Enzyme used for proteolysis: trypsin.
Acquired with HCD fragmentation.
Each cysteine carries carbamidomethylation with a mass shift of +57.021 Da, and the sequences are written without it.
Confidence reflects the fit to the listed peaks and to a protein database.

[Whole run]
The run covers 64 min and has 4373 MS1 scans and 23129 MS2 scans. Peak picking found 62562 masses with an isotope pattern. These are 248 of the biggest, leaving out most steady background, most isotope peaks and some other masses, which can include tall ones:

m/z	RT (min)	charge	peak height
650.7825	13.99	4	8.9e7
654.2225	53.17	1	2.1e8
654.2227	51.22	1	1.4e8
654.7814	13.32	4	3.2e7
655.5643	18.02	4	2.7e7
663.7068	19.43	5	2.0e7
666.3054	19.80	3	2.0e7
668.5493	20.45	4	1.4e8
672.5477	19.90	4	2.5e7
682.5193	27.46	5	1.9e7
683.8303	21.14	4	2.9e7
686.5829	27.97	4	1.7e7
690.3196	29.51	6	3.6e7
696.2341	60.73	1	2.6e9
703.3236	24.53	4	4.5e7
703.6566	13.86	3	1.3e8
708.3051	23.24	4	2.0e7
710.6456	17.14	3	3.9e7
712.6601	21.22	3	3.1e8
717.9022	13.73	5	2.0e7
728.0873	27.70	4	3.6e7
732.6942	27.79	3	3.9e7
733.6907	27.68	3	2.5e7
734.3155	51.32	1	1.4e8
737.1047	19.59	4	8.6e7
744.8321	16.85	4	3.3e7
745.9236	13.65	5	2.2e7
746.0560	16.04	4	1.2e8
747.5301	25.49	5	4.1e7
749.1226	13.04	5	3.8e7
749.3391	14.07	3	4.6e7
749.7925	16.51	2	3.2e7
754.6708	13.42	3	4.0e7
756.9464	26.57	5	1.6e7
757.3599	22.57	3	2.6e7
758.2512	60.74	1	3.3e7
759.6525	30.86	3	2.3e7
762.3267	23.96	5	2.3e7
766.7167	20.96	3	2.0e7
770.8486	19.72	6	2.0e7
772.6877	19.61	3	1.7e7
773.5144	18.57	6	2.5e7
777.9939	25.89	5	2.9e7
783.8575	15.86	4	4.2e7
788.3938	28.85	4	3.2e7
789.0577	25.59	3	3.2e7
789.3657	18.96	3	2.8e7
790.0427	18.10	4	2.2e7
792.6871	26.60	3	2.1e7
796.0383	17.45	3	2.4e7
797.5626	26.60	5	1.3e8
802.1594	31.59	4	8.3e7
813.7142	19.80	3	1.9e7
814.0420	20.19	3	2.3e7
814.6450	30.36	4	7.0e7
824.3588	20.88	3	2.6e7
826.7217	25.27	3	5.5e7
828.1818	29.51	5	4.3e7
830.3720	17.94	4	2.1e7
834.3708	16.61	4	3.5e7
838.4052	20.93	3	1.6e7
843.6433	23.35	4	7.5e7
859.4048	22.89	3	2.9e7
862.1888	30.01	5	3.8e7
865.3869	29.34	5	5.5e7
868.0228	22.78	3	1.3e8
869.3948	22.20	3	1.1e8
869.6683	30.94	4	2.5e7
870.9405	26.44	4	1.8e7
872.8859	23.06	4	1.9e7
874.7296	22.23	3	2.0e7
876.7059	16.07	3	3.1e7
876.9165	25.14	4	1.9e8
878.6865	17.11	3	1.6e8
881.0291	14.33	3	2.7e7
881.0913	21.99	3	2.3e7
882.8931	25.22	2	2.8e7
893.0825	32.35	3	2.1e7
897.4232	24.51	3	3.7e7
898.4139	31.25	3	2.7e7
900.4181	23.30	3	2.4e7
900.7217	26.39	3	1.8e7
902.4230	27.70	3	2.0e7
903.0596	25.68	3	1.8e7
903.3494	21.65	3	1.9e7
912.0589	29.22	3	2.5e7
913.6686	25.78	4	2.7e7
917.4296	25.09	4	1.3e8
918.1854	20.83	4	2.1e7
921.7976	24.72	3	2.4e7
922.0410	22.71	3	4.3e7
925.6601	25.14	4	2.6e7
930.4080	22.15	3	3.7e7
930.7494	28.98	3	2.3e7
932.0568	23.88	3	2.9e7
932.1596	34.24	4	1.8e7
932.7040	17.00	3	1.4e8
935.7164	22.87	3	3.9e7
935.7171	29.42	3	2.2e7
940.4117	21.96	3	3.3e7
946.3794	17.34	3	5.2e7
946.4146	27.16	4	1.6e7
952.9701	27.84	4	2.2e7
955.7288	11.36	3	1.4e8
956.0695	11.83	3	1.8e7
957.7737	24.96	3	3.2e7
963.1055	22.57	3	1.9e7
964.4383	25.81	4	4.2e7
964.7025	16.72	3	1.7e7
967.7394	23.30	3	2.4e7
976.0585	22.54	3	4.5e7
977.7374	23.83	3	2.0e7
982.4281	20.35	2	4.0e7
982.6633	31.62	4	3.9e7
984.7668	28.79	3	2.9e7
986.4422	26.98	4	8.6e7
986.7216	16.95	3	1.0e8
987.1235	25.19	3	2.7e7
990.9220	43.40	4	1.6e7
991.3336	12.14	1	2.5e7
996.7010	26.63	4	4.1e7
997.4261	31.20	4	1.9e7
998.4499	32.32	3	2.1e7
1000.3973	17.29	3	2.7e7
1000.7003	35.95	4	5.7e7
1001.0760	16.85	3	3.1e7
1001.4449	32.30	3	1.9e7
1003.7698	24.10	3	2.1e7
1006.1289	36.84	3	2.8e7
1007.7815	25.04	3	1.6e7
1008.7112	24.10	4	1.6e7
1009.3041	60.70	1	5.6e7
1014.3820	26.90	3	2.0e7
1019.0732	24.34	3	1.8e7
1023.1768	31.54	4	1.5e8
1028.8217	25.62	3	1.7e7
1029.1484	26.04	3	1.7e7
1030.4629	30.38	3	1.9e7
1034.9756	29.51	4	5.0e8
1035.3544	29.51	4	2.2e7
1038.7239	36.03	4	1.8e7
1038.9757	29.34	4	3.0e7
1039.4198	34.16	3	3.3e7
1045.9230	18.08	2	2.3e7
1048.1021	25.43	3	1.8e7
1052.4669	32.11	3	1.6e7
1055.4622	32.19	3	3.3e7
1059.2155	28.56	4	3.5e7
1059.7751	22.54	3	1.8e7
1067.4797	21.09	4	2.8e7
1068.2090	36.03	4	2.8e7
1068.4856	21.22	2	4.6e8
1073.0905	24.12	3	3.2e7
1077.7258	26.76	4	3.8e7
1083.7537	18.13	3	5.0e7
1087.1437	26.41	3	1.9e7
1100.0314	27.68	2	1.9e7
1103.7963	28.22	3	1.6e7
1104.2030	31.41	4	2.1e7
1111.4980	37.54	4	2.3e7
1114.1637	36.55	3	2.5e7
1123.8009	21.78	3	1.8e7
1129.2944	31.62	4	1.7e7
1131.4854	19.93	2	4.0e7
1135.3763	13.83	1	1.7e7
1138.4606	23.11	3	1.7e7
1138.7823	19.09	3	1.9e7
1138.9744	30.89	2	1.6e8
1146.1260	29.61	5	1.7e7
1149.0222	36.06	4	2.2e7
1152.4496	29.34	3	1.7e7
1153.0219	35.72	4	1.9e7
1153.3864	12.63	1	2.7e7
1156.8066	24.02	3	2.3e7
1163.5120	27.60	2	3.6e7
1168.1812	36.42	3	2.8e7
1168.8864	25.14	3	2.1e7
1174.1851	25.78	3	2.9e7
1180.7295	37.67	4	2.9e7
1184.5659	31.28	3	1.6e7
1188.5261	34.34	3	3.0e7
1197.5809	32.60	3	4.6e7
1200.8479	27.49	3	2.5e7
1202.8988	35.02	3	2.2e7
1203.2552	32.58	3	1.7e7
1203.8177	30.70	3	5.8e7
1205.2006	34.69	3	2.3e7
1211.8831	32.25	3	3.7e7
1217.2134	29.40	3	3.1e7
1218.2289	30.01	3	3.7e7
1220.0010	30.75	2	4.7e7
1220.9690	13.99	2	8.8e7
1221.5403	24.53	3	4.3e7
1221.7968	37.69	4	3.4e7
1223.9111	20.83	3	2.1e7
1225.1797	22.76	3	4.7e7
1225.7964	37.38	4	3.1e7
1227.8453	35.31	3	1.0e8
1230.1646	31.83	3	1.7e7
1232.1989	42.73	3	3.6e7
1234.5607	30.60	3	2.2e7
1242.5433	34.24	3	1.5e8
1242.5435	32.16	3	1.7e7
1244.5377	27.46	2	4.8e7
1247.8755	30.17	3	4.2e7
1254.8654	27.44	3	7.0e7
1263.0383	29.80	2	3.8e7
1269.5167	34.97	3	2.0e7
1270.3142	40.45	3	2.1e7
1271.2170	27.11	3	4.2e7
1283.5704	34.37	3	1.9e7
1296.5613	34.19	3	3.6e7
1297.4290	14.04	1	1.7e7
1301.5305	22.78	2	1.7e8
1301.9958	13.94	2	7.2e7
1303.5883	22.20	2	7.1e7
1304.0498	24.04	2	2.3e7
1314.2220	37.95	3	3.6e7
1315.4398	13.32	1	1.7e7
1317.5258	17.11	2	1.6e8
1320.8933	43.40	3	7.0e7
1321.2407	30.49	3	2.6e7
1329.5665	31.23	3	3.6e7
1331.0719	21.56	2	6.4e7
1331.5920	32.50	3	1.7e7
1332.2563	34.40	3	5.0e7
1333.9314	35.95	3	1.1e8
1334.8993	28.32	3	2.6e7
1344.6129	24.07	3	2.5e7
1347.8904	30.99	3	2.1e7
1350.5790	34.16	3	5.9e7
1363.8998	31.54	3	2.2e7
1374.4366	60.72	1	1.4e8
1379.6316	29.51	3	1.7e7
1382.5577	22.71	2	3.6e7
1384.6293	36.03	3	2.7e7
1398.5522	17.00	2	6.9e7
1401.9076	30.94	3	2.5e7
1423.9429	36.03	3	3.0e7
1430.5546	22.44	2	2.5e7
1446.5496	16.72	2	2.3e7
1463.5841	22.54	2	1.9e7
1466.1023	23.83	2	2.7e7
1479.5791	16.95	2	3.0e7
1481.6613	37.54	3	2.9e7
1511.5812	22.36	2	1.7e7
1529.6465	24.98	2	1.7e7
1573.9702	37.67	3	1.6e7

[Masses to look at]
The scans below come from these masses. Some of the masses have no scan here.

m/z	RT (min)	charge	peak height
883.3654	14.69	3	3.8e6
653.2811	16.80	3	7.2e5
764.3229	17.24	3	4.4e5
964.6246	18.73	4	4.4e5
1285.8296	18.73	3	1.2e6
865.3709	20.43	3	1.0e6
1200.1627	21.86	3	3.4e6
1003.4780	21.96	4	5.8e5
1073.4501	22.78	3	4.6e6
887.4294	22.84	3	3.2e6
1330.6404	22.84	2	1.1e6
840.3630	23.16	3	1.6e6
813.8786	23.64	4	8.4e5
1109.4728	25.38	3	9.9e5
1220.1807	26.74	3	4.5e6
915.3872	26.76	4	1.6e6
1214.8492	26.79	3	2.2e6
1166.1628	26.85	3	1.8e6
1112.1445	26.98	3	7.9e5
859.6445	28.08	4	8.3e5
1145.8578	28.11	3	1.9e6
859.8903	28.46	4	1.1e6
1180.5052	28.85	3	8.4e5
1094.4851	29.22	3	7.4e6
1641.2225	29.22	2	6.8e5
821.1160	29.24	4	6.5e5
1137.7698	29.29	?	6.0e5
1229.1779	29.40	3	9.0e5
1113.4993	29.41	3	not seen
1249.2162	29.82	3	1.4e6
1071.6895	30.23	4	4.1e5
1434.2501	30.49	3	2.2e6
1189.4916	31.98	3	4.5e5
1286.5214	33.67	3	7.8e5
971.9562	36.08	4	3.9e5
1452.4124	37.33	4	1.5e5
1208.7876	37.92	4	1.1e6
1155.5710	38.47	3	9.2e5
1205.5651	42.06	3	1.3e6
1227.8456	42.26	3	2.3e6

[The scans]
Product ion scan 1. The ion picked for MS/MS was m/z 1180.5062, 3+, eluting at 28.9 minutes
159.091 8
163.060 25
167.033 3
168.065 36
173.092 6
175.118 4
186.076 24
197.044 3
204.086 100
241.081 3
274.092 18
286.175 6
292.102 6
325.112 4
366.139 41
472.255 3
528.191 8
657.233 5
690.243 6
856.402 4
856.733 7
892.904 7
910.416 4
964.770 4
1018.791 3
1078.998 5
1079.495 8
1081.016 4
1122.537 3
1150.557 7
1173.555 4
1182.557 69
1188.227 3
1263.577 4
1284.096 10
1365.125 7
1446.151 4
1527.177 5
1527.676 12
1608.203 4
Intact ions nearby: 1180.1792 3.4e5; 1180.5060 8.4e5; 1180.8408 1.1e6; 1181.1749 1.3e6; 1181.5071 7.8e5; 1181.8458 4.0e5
Best candidate: TALWVATDHNM(+15.99)DNTSTVLR, glycosylated (about 1378 Da of glycan, composition uncertain)
Posterior probability: 90%
Fragment ions: 159.091 = immonium W, 168.065 = HexNAc-2H2O oxonium, 173.092 = b(2)+, 175.118 = y(1)+, 186.076 = HexNAc-H2O oxonium, 204.086 = HexNAc oxonium, 286.175 = b(3)+, 366.139 = HexHexNAc oxonium, 472.255 = b(4)+, 528.191 = Hex2HexNAc oxonium, 856.402 = Y2+++, 856.733 = Y2+++ 13C, 910.416 = Y3+++, 1081.016 = Y0++, 1182.557 = Y1++, 1284.096 = Y2++, 1365.125 = Y3++, 1446.151 = Y4++, 1527.177 = Y5++, 1527.676 = Y5++ 13C

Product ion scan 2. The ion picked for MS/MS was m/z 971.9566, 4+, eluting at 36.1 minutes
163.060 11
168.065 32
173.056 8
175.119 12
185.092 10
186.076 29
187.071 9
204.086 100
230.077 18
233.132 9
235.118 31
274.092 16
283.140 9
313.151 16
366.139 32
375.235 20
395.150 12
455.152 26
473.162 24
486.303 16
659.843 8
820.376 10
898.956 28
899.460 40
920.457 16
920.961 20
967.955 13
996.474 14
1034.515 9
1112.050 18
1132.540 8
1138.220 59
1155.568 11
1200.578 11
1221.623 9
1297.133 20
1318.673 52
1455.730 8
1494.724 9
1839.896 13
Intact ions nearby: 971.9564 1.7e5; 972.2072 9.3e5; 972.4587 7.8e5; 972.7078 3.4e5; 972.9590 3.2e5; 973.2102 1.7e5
Best candidate: GGDGGEPSQLPHCPSVSPSAQPWTHPGQSQLFADLSR
Posterior probability: 90%
Fragment ions: 173.056 = int(GD), 175.119 = y(1)+, 185.092 = int(PS), 187.071 = int(GE), 230.077 = b(3)+, 235.118 = int(PH), 283.140 = int(PGQ), 313.151 = int(PSQ), 375.235 = y(3)+, 395.150 = int(PHC), 455.152 = b(6)-H2O+, 473.162 = b(6)+, 659.843 = y(12)++, 920.457 = y(16)++, 920.961 = y(16)++ 13C, 996.474 = y(27)+++, 1112.050 = y(20)++, 1138.220 = y(31)+++, 1155.568 = y(21)++, 1221.623 = y(11)+, 1297.133 = y(24)++, 1318.673 = y(12)+, 1455.730 = y(13)+, 1839.896 = y(16)+

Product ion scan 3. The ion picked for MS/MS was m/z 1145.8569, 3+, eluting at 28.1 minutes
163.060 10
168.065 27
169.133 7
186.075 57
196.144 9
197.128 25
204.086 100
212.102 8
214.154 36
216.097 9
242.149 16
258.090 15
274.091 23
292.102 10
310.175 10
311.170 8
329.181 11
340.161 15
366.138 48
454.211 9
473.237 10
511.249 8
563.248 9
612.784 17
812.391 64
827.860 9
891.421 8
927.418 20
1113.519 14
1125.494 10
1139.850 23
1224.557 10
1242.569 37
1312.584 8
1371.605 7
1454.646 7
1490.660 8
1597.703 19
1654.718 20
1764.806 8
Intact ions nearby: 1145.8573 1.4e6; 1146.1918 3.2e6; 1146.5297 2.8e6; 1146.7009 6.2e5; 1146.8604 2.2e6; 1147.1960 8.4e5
Best candidate: QLSQATAAATNHTTDNGVGPEEESVDPNQYYK
Posterior probability: 90%
Fragment ions: 212.102 = int(PN), 214.154 = a(2)+, 216.097 = int(SQ), 242.149 = b(2)+, 310.175 = y(2)+, 311.170 = b(3)-H2O+, 329.181 = b(3)+, 340.161 = int(HTT), 473.237 = y(3)+, 511.249 = b(5)-NH3+, 612.784 = y(10)-H2O++, 812.391 = y(6)+, 827.860 = y(14)++, 891.421 = b(18)++, 927.418 = y(7)+, 1113.519 = y(9)+, 1139.850 = precursor-H2O+++, 1224.557 = y(10)-H2O+, 1242.569 = y(10)+, 1312.584 = b(26)++, 1371.605 = y(11)+, 1454.646 = y(27)++, 1597.703 = y(13)+, 1654.718 = y(14)+, 1764.806 = b(18)-NH3+

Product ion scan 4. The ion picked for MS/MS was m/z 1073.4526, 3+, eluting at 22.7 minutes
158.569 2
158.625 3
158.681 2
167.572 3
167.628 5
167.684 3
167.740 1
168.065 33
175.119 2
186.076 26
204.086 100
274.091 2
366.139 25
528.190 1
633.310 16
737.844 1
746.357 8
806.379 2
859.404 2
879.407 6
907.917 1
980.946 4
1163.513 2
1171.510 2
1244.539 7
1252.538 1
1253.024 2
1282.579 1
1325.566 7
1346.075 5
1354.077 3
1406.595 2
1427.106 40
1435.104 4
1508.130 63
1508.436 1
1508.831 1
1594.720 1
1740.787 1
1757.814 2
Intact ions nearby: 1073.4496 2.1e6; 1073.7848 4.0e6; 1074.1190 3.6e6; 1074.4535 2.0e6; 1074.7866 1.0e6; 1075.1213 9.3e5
Best candidate: not identified

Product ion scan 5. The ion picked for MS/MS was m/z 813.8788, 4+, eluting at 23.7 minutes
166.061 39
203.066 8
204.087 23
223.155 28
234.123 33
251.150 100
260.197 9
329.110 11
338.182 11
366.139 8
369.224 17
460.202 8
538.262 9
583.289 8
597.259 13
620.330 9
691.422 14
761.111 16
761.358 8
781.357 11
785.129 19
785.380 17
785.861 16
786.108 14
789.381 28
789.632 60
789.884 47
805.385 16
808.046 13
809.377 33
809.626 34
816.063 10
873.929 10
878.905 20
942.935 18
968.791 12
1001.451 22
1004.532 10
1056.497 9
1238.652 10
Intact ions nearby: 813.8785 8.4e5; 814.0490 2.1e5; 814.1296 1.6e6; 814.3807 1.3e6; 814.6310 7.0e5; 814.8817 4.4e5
Best candidate: LHSDSGIS(+79.97)VDSQSLHDQQPHTQTASGQALK
Posterior probability: 40%
Runners-up: LHSDSGISVDS(+79.97)QSLHDQQPHTQTASGQALK (25%); LHSDSGISVDSQS(+79.97)LHDQQPHTQTASGQALK (15%); LHSDS(+79.97)GISVDSQSLHDQQPHTQTASGQALK (5%)
The fragments leave the site open.
Fragment ions, assuming the first: 203.066 = int(SD), 223.155 = a(2)+, 251.150 = b(2)+, 260.197 = y(2)+, 338.182 = b(3)+, 597.259 = b(6)+, 789.381 = precursor-H3PO4++++, 789.632 = precursor-H3PO4++++ 13C, 789.884 = precursor-H3PO4++++ 13C2, 809.377 = precursor-H2O++++, 809.626 = precursor-NH3++++, 873.929 = y(16)++, 1001.451 = y(28)+++, 1004.532 = y(10)+, 1238.652 = y(12)+

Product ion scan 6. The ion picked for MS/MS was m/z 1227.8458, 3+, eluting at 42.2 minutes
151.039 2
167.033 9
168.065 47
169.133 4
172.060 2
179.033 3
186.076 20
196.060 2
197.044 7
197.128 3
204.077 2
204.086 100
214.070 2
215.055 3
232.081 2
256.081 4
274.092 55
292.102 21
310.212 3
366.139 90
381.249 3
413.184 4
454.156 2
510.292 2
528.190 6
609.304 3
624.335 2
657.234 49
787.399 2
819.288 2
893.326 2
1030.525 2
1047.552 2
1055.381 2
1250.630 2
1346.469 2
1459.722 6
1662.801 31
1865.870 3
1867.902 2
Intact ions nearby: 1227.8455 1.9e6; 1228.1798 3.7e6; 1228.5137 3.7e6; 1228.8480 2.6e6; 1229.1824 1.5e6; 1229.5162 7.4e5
Best candidate: no confident match

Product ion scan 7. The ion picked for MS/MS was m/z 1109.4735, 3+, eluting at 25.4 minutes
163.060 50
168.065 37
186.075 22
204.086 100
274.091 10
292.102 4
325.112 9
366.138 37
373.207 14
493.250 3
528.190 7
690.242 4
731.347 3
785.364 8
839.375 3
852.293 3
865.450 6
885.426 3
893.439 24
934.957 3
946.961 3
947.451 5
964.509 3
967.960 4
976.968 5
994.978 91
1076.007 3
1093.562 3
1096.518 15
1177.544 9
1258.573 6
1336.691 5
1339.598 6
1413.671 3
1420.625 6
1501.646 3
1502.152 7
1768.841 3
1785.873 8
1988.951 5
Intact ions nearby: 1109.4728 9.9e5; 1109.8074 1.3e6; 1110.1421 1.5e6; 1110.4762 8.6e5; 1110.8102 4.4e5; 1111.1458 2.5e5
Best candidate: NSTFGSVEVHNLQPEK carrying about 1541 Da of N-glycan of unsettled composition
Posterior probability: 90%
Fragment ions: 168.065 = HexNAc-2H2O oxonium, 186.075 = HexNAc-H2O oxonium, 204.086 = HexNAc oxonium, 366.138 = HexHexNAc oxonium, 373.207 = y(3)+, 493.250 = int(HNLQ), 528.190 = Hex2HexNAc oxonium, 731.347 = Y2+++, 785.364 = Y3+++, 839.375 = Y4+++, 865.450 = y(7)+, 893.439 = Y0++, 964.509 = y(8)+, 994.978 = Y1++, 1093.562 = y(9)+, 1096.518 = Y2++, 1177.544 = Y3++, 1258.573 = Y4++, 1336.691 = y(12)+, 1339.598 = Y5++, 1413.671 = b(13)+, 1785.873 = Y0+, 1988.951 = Y1+

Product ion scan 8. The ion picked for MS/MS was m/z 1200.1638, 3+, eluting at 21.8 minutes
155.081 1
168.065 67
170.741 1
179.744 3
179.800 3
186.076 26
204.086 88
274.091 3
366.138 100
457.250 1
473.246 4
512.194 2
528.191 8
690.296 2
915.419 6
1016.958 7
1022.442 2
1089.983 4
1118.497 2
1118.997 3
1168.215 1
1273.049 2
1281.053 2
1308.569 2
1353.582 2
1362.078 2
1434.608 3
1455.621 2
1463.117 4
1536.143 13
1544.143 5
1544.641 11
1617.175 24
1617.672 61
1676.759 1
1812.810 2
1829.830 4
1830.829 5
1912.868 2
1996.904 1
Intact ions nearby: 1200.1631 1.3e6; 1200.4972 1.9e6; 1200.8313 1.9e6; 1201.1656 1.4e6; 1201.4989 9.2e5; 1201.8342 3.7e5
Best candidate: no reliable match

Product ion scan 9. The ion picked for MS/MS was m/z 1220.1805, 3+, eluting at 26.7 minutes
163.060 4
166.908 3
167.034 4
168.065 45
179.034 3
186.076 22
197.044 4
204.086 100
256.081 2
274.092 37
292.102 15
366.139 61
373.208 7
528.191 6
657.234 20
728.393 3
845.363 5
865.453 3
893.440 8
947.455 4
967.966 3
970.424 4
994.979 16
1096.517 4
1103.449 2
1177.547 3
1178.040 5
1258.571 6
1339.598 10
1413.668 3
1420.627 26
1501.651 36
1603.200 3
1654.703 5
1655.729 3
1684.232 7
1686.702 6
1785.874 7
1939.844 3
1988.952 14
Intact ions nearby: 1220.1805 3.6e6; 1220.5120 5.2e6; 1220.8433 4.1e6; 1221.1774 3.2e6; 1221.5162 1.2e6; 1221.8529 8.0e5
Best candidate: N(+1872.65)STFGSVEVHNLQPEK
Posterior probability: 90%
Fragment ions: 168.065 = HexNAc-2H2O oxonium, 186.076 = HexNAc-H2O oxonium, 204.086 = HexNAc oxonium, 274.092 = NeuAc-H2O oxonium, 292.102 = NeuAc oxonium, 366.139 = HexHexNAc oxonium, 373.208 = y(3)+, 528.191 = Hex2HexNAc oxonium, 657.234 = HexHexNAcNeuAc oxonium, 728.393 = y(6)+, 865.453 = y(7)+, 893.440 = Y0++, 994.979 = Y1++, 1096.517 = Y2++, 1177.547 = Y3++, 1178.040 = Y3++ 13C, 1258.571 = Y4++, 1339.598 = Y5++, 1413.668 = b(13)+, 1785.874 = Y0+, 1988.952 = Y1+

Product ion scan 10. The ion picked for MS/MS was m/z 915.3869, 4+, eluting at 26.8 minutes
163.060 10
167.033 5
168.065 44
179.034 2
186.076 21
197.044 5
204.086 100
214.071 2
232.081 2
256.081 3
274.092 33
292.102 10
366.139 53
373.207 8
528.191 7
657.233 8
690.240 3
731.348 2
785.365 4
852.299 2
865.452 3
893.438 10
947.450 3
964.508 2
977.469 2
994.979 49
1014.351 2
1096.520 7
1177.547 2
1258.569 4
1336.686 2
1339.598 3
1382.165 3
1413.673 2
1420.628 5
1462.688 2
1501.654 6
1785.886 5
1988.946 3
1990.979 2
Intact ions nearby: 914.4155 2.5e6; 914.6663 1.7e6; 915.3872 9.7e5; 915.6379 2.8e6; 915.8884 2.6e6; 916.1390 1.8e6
Best candidate: N(+1872.65)STFGSVEVHNLQPEK
Posterior probability: 90%
Fragment ions: 168.065 = HexNAc-2H2O oxonium, 186.076 = HexNAc-H2O oxonium, 204.086 = HexNAc oxonium, 274.092 = NeuAc-H2O oxonium, 292.102 = NeuAc oxonium, 366.139 = HexHexNAc oxonium, 373.207 = y(3)+, 528.191 = Hex2HexNAc oxonium, 657.233 = HexHexNAcNeuAc oxonium, 731.348 = Y2+++, 785.365 = Y3+++, 865.452 = y(7)+, 893.438 = Y0++, 994.979 = Y1++, 1096.520 = Y2++, 1177.547 = Y3++, 1258.569 = Y4++, 1336.686 = y(12)+, 1339.598 = Y5++, 1413.673 = b(13)+, 1785.886 = Y0+, 1988.946 = Y1+

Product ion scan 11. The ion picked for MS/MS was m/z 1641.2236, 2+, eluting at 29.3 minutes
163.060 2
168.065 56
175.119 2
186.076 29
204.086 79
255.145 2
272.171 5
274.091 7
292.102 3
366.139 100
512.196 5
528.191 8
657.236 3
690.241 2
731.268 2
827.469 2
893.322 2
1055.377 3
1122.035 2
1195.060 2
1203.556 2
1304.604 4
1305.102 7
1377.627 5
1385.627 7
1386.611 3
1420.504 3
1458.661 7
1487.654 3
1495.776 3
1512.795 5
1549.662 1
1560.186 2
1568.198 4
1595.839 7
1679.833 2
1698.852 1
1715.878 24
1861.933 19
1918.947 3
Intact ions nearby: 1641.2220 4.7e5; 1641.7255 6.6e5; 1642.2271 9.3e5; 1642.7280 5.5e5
Best candidate: ITDIENGSLANIPR, glycosylated (about 1769 Da of glycan, composition uncertain)
Posterior probability: 90%
Fragment ions: 168.065 = HexNAc-2H2O oxonium, 175.119 = y(1)+, 186.076 = HexNAc-H2O oxonium, 204.086 = HexNAc oxonium, 255.145 = y(2)-NH3+, 272.171 = y(2)+, 366.139 = HexHexNAc oxonium, 512.196 = HexHexNAcFuc oxonium, 528.191 = Hex2HexNAc oxonium, 827.469 = y(8)+, 1122.035 = Y4++, 1512.795 = Y0+, 1715.878 = Y1+, 1861.933 = Y1+Fuc+, 1918.947 = Y2+

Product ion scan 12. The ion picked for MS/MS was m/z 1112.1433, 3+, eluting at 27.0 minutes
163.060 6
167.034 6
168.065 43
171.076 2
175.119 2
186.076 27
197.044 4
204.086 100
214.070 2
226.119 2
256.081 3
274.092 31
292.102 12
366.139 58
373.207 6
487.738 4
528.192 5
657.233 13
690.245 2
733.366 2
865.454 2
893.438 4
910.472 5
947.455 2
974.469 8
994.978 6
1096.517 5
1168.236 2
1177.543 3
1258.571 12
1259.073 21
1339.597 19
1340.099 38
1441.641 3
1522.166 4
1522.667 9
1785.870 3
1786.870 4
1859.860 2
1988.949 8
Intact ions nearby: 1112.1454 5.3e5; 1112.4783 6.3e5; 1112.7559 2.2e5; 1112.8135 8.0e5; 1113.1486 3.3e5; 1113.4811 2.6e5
Best candidate: unassigned

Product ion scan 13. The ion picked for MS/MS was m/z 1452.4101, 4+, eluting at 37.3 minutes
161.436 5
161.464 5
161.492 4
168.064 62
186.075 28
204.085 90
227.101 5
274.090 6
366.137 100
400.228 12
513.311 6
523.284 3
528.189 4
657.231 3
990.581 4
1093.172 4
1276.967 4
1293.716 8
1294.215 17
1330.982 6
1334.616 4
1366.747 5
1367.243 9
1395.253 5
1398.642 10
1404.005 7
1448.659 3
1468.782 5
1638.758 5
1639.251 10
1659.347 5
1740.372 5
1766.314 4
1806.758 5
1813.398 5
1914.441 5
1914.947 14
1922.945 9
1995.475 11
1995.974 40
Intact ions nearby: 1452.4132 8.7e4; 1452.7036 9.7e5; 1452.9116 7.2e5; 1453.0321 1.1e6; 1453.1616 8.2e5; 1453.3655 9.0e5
Best candidate: not identified

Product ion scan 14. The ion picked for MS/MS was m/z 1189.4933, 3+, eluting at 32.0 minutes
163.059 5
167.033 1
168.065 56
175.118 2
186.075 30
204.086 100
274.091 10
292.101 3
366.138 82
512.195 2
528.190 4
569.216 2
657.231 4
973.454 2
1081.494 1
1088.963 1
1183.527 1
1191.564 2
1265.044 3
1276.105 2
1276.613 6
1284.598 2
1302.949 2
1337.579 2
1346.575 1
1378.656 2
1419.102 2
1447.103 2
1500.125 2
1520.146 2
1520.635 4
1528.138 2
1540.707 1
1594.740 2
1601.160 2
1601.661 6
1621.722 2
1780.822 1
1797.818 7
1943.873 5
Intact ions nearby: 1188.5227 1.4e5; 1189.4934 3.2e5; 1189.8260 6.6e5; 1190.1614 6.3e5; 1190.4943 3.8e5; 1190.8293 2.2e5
Best candidate: none found

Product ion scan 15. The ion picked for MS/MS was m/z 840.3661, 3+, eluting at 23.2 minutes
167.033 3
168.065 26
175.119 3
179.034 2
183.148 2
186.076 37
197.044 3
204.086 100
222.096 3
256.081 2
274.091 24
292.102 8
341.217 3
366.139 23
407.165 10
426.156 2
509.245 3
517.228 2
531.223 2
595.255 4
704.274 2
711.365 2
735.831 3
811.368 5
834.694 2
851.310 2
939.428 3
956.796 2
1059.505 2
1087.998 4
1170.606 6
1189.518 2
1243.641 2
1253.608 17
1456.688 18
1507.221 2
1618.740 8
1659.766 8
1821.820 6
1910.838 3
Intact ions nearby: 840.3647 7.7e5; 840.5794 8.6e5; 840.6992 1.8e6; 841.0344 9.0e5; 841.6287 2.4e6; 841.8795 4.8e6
Best candidate: NSPGSGQNYSGPPSSYQSSQGGYGR
Posterior probability: 90%
Fragment ions: 175.119 = y(1)+, 426.156 = b(5)-NH3+, 509.245 = y(5)+, 735.831 = y(14)++, 811.368 = y(8)+, 834.694 = precursor-NH3+++, 939.428 = y(9)+, 1189.518 = y(11)+

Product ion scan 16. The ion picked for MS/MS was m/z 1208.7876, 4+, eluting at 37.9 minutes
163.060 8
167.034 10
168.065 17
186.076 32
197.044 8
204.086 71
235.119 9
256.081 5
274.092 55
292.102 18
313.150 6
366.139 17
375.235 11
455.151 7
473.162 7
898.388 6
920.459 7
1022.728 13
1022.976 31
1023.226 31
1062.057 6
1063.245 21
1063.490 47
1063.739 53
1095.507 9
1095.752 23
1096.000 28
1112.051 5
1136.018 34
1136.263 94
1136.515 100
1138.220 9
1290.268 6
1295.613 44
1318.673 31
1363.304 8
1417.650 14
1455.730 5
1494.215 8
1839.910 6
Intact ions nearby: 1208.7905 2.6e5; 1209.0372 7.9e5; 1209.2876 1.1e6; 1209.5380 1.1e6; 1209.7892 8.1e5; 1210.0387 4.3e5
Best candidate: no peptide assigned

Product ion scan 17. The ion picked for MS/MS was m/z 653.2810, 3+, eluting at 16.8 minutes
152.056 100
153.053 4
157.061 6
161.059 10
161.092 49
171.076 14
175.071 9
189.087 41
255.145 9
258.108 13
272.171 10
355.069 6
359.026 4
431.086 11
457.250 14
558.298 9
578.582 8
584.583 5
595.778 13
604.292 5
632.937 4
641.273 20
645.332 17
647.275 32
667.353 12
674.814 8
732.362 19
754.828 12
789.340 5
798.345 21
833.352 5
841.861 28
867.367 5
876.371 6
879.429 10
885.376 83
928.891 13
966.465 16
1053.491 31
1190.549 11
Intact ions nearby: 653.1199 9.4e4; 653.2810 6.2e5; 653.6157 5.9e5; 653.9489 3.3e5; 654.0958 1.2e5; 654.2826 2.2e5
Best candidate: TSSSSCSAHSSFSSTGQPR
Posterior probability: 99%
Fragment ions: 157.061 = int(SS-H2O), 161.092 = a(2)+, 171.076 = b(2)-H2O+, 175.071 = int(SS), 189.087 = b(2)+, 255.145 = y(2)-NH3+, 258.108 = b(3)-H2O+, 272.171 = y(2)+, 457.250 = y(4)+, 558.298 = y(5)+, 595.778 = y(11)++, 645.332 = y(6)+, 647.275 = precursor-H2O+++, 674.814 = y(13)++, 732.362 = y(7)+, 754.828 = y(14)++, 789.340 = y(15)-H2O++, 798.345 = y(15)++, 833.352 = y(16)-NH3++, 841.861 = y(16)++, 876.371 = y(17)-H2O++, 879.429 = y(8)+, 885.376 = y(17)++, 928.891 = y(18)++, 966.465 = y(9)+, 1053.491 = y(10)+, 1190.549 = y(11)+

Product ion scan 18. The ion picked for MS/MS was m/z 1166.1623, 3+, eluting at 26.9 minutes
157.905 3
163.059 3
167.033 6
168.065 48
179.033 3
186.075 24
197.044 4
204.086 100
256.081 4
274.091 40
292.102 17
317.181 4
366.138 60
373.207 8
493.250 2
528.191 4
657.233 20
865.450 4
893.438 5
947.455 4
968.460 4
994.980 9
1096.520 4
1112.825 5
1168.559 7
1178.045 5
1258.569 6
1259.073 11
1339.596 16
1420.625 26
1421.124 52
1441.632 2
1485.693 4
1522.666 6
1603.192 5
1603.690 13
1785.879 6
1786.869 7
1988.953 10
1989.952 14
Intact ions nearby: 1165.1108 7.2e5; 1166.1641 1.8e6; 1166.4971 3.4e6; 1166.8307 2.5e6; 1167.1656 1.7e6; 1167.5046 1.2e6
Best candidate: unidentified

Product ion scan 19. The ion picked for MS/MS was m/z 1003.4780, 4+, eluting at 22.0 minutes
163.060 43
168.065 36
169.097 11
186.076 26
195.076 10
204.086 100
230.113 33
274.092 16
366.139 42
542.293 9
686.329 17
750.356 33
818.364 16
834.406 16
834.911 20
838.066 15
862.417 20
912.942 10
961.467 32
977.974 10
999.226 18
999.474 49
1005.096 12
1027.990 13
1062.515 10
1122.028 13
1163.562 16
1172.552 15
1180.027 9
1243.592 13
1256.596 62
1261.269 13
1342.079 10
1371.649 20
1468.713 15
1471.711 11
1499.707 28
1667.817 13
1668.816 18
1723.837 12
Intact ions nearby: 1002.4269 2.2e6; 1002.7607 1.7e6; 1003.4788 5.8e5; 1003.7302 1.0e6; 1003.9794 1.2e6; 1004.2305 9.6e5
Best candidate: TQSEESRPQSLQQPATSTTETPASPAHTTPQTQSTSGR
Posterior probability: 90%
Fragment ions: 169.097 = int(PA), 230.113 = b(2)+, 686.329 = b(12)++, 750.356 = b(13)++, 818.364 = b(7)+, 834.406 = b(15)++, 834.911 = b(15)++ 13C, 838.066 = y(25)+++, 862.417 = y(17)++, 912.942 = y(18)++, 961.467 = y(9)+, 999.226 = precursor-NH3++++, 999.474 = precursor-NH3++++ 13C, 1027.990 = y(20)++, 1062.515 = y(10)+, 1122.028 = y(22)++, 1163.562 = y(11)+, 1172.552 = y(23)++, 1243.592 = b(11)+, 1256.596 = y(25)++, 1261.269 = y(36)+++, 1371.649 = b(12)+, 1468.713 = y(14)+, 1471.711 = a(13)+, 1499.707 = b(13)+, 1723.837 = y(17)+

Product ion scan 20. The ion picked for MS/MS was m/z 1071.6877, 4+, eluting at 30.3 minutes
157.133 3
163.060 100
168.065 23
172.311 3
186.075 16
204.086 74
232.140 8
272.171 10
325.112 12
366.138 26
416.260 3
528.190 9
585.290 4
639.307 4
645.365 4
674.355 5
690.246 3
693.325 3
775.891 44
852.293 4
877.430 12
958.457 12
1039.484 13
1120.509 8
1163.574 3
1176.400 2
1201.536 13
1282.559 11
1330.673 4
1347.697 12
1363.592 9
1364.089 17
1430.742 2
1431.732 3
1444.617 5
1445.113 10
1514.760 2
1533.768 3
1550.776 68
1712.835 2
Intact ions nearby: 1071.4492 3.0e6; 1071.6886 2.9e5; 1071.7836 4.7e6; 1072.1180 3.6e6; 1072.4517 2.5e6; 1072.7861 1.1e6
Best candidate: ALGFENATQALGR plus an N-glycan near 2936 Da; its composition is open
Posterior probability: 90%
Fragment ions: 157.133 = a(2)+, 168.065 = HexNAc-2H2O oxonium, 186.075 = HexNAc-H2O oxonium, 204.086 = HexNAc oxonium, 232.140 = y(2)+, 366.138 = HexHexNAc oxonium, 416.260 = y(4)+, 528.190 = Hex2HexNAc oxonium, 585.290 = Y2+++, 639.307 = Y3+++, 645.365 = y(6)+, 674.355 = Y0++, 693.325 = Y4+++, 775.891 = Y1++, 877.430 = Y2++, 958.457 = Y3++, 1039.484 = Y4++, 1120.509 = Y5++, 1163.574 = y(11)+, 1347.697 = Y0+, 1550.776 = Y1+

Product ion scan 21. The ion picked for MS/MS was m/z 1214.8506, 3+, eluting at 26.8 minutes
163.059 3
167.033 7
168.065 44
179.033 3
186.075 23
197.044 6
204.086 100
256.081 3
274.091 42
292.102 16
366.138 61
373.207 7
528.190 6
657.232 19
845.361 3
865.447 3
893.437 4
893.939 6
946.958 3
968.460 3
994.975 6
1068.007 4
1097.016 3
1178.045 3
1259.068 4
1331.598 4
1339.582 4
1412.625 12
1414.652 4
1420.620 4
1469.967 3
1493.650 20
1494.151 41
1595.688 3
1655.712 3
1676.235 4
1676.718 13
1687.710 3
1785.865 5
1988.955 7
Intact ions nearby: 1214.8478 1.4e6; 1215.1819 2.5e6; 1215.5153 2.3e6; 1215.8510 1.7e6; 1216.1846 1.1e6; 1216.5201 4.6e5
Best candidate: no reliable match

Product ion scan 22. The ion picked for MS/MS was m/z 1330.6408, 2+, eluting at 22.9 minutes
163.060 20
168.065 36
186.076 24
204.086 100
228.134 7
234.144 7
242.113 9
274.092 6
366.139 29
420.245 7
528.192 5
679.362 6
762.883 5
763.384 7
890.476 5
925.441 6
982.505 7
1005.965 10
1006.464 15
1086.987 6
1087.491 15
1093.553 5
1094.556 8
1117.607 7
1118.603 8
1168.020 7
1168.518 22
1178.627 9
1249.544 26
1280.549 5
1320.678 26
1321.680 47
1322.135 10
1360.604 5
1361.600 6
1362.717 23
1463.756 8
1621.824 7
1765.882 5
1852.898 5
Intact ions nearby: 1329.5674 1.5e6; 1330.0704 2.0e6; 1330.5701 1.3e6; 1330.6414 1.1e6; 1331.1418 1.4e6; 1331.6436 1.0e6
Best candidate: TSAATSSTTSGSGTTPSPVTTTSTASVSK
Posterior probability: 90%
Fragment ions: 234.144 = y(2)+, 242.113 = b(3)-H2O+, 420.245 = y(4)+, 679.362 = y(7)+, 763.384 = y(8)-NH3+, 982.505 = y(10)+, 1178.627 = y(12)+, 1280.549 = b(15)-H2O+, 1322.135 = precursor-NH3++, 1362.717 = y(14)+, 1463.756 = y(15)+, 1621.824 = y(17)+, 1765.882 = y(19)+, 1852.898 = y(20)+

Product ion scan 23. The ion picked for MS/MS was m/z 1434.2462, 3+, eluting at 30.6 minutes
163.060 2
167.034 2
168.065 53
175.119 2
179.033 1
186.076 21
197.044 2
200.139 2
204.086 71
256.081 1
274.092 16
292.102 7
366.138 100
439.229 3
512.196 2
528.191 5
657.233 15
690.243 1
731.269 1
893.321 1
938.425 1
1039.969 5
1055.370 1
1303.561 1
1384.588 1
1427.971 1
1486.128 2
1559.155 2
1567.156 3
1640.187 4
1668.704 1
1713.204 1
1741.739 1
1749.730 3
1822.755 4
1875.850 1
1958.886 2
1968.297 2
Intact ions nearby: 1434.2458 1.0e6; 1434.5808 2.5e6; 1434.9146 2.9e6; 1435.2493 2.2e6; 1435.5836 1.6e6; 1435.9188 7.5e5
Best candidate: none found

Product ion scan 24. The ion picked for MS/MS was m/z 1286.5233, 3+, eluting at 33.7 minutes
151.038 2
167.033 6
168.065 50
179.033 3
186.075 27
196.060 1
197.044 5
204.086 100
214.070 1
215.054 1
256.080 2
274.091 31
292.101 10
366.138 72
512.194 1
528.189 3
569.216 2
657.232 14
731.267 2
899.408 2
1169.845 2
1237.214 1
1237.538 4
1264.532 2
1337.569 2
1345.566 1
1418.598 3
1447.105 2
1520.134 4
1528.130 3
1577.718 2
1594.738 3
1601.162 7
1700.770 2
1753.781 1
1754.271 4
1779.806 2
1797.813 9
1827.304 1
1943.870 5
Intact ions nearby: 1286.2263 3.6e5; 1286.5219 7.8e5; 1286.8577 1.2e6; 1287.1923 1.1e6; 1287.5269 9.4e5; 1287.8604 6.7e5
Best candidate: not identified

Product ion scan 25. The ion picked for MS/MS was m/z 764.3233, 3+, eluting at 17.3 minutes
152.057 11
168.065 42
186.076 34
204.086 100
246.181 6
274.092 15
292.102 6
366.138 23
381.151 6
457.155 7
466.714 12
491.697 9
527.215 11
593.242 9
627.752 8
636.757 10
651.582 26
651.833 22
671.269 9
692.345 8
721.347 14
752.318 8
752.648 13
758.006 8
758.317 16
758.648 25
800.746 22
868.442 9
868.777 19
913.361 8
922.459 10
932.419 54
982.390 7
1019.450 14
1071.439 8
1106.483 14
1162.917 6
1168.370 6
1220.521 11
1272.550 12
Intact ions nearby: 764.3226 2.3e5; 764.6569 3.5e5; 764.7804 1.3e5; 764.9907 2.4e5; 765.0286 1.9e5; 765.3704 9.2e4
Best candidate: DQHTDSTQSANSSPDEDTEVK
Posterior probability: 90%
Fragment ions: 246.181 = y(2)+, 381.151 = b(3)+, 457.155 = int(PDED), 466.714 = y(8)++, 491.697 = b(9)-H2O++, 527.215 = b(10)-H2O++, 593.242 = b(11)++, 627.752 = b(12)-H2O++, 636.757 = b(12)++, 671.269 = b(13)-H2O++, 758.317 = precursor-H2O+++, 758.648 = precursor-NH3+++, 913.361 = b(8)+, 932.419 = y(8)+, 982.390 = b(9)-H2O+, 1019.450 = y(9)+, 1071.439 = b(10)+, 1106.483 = y(10)+, 1220.521 = y(11)+

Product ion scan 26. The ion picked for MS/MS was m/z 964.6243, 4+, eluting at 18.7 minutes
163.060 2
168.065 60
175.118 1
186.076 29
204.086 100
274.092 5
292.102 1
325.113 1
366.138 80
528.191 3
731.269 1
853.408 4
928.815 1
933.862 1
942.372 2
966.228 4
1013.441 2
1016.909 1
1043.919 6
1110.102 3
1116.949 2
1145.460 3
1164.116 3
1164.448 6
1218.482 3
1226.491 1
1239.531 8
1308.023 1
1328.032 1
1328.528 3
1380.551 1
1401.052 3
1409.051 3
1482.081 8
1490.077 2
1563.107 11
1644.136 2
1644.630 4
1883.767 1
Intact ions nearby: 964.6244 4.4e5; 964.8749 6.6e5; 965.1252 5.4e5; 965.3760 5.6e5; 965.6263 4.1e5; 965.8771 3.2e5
Best candidate: GPNCSEPECPGNCHLR with an N-glycan of about 1972 Da, composition not settled
Posterior probability: 90%
Fragment ions: 168.065 = HexNAc-2H2O oxonium, 175.118 = y(1)+, 186.076 = HexNAc-H2O oxonium, 204.086 = HexNAc oxonium, 366.138 = HexHexNAc oxonium, 528.191 = Hex2HexNAc oxonium, 853.408 = y(7)+, 942.372 = Y0++, 1013.441 = y(8)+, 1043.919 = Y1++, 1116.949 = Y1+Fuc++, 1145.460 = Y2++, 1218.482 = Y2+Fuc++, 1226.491 = Y3++, 1239.531 = y(10)+, 1883.767 = Y0+

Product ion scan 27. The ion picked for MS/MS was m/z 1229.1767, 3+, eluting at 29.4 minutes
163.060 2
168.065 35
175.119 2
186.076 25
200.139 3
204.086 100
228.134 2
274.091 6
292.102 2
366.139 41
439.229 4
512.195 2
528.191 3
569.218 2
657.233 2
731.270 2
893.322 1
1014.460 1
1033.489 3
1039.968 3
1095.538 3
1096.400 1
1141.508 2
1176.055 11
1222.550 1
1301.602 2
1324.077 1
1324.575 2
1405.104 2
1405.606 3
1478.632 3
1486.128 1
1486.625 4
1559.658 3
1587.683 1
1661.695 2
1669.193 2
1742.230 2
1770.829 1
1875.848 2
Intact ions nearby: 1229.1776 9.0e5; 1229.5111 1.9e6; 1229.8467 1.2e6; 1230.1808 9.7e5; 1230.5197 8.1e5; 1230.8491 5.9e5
Best candidate: NIETFTCDTQNITYR plus an N-glycan near 1810 Da; its composition is open
Posterior probability: 90%
Fragment ions: 168.065 = HexNAc-2H2O oxonium, 175.119 = y(1)+, 186.076 = HexNAc-H2O oxonium, 200.139 = a(2)+, 204.086 = HexNAc oxonium, 228.134 = b(2)+, 366.139 = HexHexNAc oxonium, 439.229 = y(3)+, 512.195 = HexHexNAcFuc oxonium, 528.191 = Hex2HexNAc oxonium, 1039.968 = Y1++, 1141.508 = Y2++, 1222.550 = Y3++, 1875.848 = Y0+

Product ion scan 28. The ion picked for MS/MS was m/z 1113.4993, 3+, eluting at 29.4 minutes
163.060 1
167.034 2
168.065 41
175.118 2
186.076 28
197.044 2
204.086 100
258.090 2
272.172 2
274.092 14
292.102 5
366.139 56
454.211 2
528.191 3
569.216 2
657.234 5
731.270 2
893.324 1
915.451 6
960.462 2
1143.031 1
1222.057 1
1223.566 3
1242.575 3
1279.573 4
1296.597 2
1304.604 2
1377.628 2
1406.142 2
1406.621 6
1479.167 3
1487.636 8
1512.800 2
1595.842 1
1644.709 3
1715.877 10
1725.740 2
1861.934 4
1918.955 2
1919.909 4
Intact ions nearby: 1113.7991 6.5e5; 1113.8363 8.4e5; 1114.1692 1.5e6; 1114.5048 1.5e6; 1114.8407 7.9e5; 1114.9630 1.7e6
Best candidate: unknown

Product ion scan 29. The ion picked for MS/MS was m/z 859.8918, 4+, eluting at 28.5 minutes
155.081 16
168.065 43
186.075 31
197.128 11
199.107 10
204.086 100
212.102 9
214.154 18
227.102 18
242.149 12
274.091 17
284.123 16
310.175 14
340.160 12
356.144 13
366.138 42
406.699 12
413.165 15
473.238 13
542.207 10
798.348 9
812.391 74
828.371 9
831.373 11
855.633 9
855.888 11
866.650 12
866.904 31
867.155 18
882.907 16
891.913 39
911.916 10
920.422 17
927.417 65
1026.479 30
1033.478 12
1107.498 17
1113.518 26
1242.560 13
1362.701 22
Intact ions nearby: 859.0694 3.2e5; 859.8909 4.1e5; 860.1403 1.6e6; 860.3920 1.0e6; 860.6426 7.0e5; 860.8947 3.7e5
Against scan 3, the neutral mass is about 0.99 Da heavier. The peaks in common include scan 3's b(2)+, y(2)+, y(3)+, y(6)+, y(7)+, y(9)+ and y(10)+. Moved by the same mass, divided by the ion's charge: that scan's b(18)++ to 891.913.
Best candidate: QLSQATAAATNHTTDN(+0.98)GVGPEEESVDPNQYYK
Posterior probability: 70%
Runners-up: QLSQATAAATN(+0.98)HTTDNGVGPEEESVDPNQYYK (15%)
The fragments leave the site open.
Fragment ions, assuming the first: 155.081 = int(GP), 199.107 = int(PE-CO), 212.102 = int(PN), 214.154 = a(2)+, 227.102 = int(PE), 242.149 = b(2)+, 284.123 = int(GPE), 310.175 = y(2)+, 340.160 = int(HTT), 356.144 = int(PEE), 406.699 = y(6)++, 413.165 = int(GPEE), 473.238 = y(3)+, 812.391 = y(6)+, 855.633 = precursor-NH3++++, 855.888 = precursor-NH3++++ 13C, 882.907 = b(18)-H2O++, 891.913 = b(18)++, 911.916 = b(19)-NH3++, 920.422 = b(19)++, 927.417 = y(7)+, 1026.479 = y(8)+, 1033.478 = b(21)++, 1113.518 = y(9)+, 1242.560 = y(10)+

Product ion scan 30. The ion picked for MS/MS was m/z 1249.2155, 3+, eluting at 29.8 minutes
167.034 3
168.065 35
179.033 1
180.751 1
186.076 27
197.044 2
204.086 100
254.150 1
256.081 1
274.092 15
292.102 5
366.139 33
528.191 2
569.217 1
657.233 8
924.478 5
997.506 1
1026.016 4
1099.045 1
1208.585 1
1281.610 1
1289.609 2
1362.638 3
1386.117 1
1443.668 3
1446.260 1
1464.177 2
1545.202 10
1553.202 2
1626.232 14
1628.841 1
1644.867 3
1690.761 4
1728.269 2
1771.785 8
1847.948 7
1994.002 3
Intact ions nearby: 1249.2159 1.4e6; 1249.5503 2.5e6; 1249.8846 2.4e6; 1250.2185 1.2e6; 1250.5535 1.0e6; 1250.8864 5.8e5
Best candidate: no confident match

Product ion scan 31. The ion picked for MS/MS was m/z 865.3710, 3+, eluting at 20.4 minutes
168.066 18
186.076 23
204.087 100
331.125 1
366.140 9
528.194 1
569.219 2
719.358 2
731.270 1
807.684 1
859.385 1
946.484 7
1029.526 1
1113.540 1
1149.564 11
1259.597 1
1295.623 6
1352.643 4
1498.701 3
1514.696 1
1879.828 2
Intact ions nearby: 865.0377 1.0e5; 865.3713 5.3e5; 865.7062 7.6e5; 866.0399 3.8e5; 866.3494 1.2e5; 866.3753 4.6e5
Best candidate: not identified

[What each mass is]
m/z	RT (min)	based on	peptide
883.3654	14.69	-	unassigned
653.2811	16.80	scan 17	TSSSSCSAHSSFSSTGQPR
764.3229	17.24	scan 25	DQHTDSTQSANSSPDEDTEVK
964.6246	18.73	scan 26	GPNCSEPECPGNCHLR with an N-glycan of about 1972 Da, composition not settled
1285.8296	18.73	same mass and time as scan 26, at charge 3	GPNCSEPECPGNCHLR carrying about 1972 Da of N-glycan of unsettled composition
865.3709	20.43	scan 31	unassigned
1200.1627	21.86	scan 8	unassigned
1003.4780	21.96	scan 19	TQSEESRPQSLQQPATSTTETPASPAHTTPQTQSTSGR
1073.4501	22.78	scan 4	unassigned
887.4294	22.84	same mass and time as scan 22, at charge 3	TSAATSSTTSGSGTTPSPVTTTSTASVSK
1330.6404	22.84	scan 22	TSAATSSTTSGSGTTPSPVTTTSTASVSK
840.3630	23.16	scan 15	NSPGSGQNYSGPPSSYQSSQGGYGR
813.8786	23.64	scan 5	LHSDSGIS(+79.97)VDSQSLHDQQPHTQTASGQALK (site uncertain)
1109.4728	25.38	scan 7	NSTFGSVEVHNLQPEK carrying about 1541 Da of N-glycan of unsettled composition
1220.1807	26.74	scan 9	N(+1872.65)STFGSVEVHNLQPEK
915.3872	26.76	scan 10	N(+1872.65)STFGSVEVHNLQPEK
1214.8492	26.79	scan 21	unassigned
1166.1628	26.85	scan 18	unassigned
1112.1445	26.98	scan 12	unassigned
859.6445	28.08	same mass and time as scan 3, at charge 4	QLSQATAAATNHTTDNGVGPEEESVDPNQYYK
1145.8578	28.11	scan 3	QLSQATAAATNHTTDNGVGPEEESVDPNQYYK
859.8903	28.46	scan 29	QLSQATAAATNHTTDN(+0.98)GVGPEEESVDPNQYYK (site uncertain)
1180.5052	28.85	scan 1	TALWVATDHNM(+15.99)DNTSTVLR with an N-glycan of about 1378 Da, composition not settled
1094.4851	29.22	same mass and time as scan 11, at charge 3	ITDIENGSLANIPR, glycosylated (about 1769 Da of glycan, composition uncertain)
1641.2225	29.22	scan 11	ITDIENGSLANIPR plus an N-glycan near 1769 Da; its composition is open
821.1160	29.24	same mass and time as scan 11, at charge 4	ITDIENGSLANIPR plus an N-glycan near 1769 Da; its composition is open
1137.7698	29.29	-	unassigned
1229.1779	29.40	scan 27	NIETFTCDTQNITYR carrying about 1810 Da of N-glycan of unsettled composition
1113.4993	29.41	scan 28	unassigned
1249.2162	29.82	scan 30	unassigned
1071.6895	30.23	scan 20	ALGFENATQALGR carrying about 2936 Da of N-glycan of unsettled composition
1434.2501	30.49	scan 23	unassigned
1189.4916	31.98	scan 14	unassigned
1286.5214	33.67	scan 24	unassigned
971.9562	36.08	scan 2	GGDGGEPSQLPHCPSVSPSAQPWTHPGQSQLFADLSR
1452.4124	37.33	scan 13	unassigned
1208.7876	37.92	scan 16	unassigned
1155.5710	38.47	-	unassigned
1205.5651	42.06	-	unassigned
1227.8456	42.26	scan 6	unassigned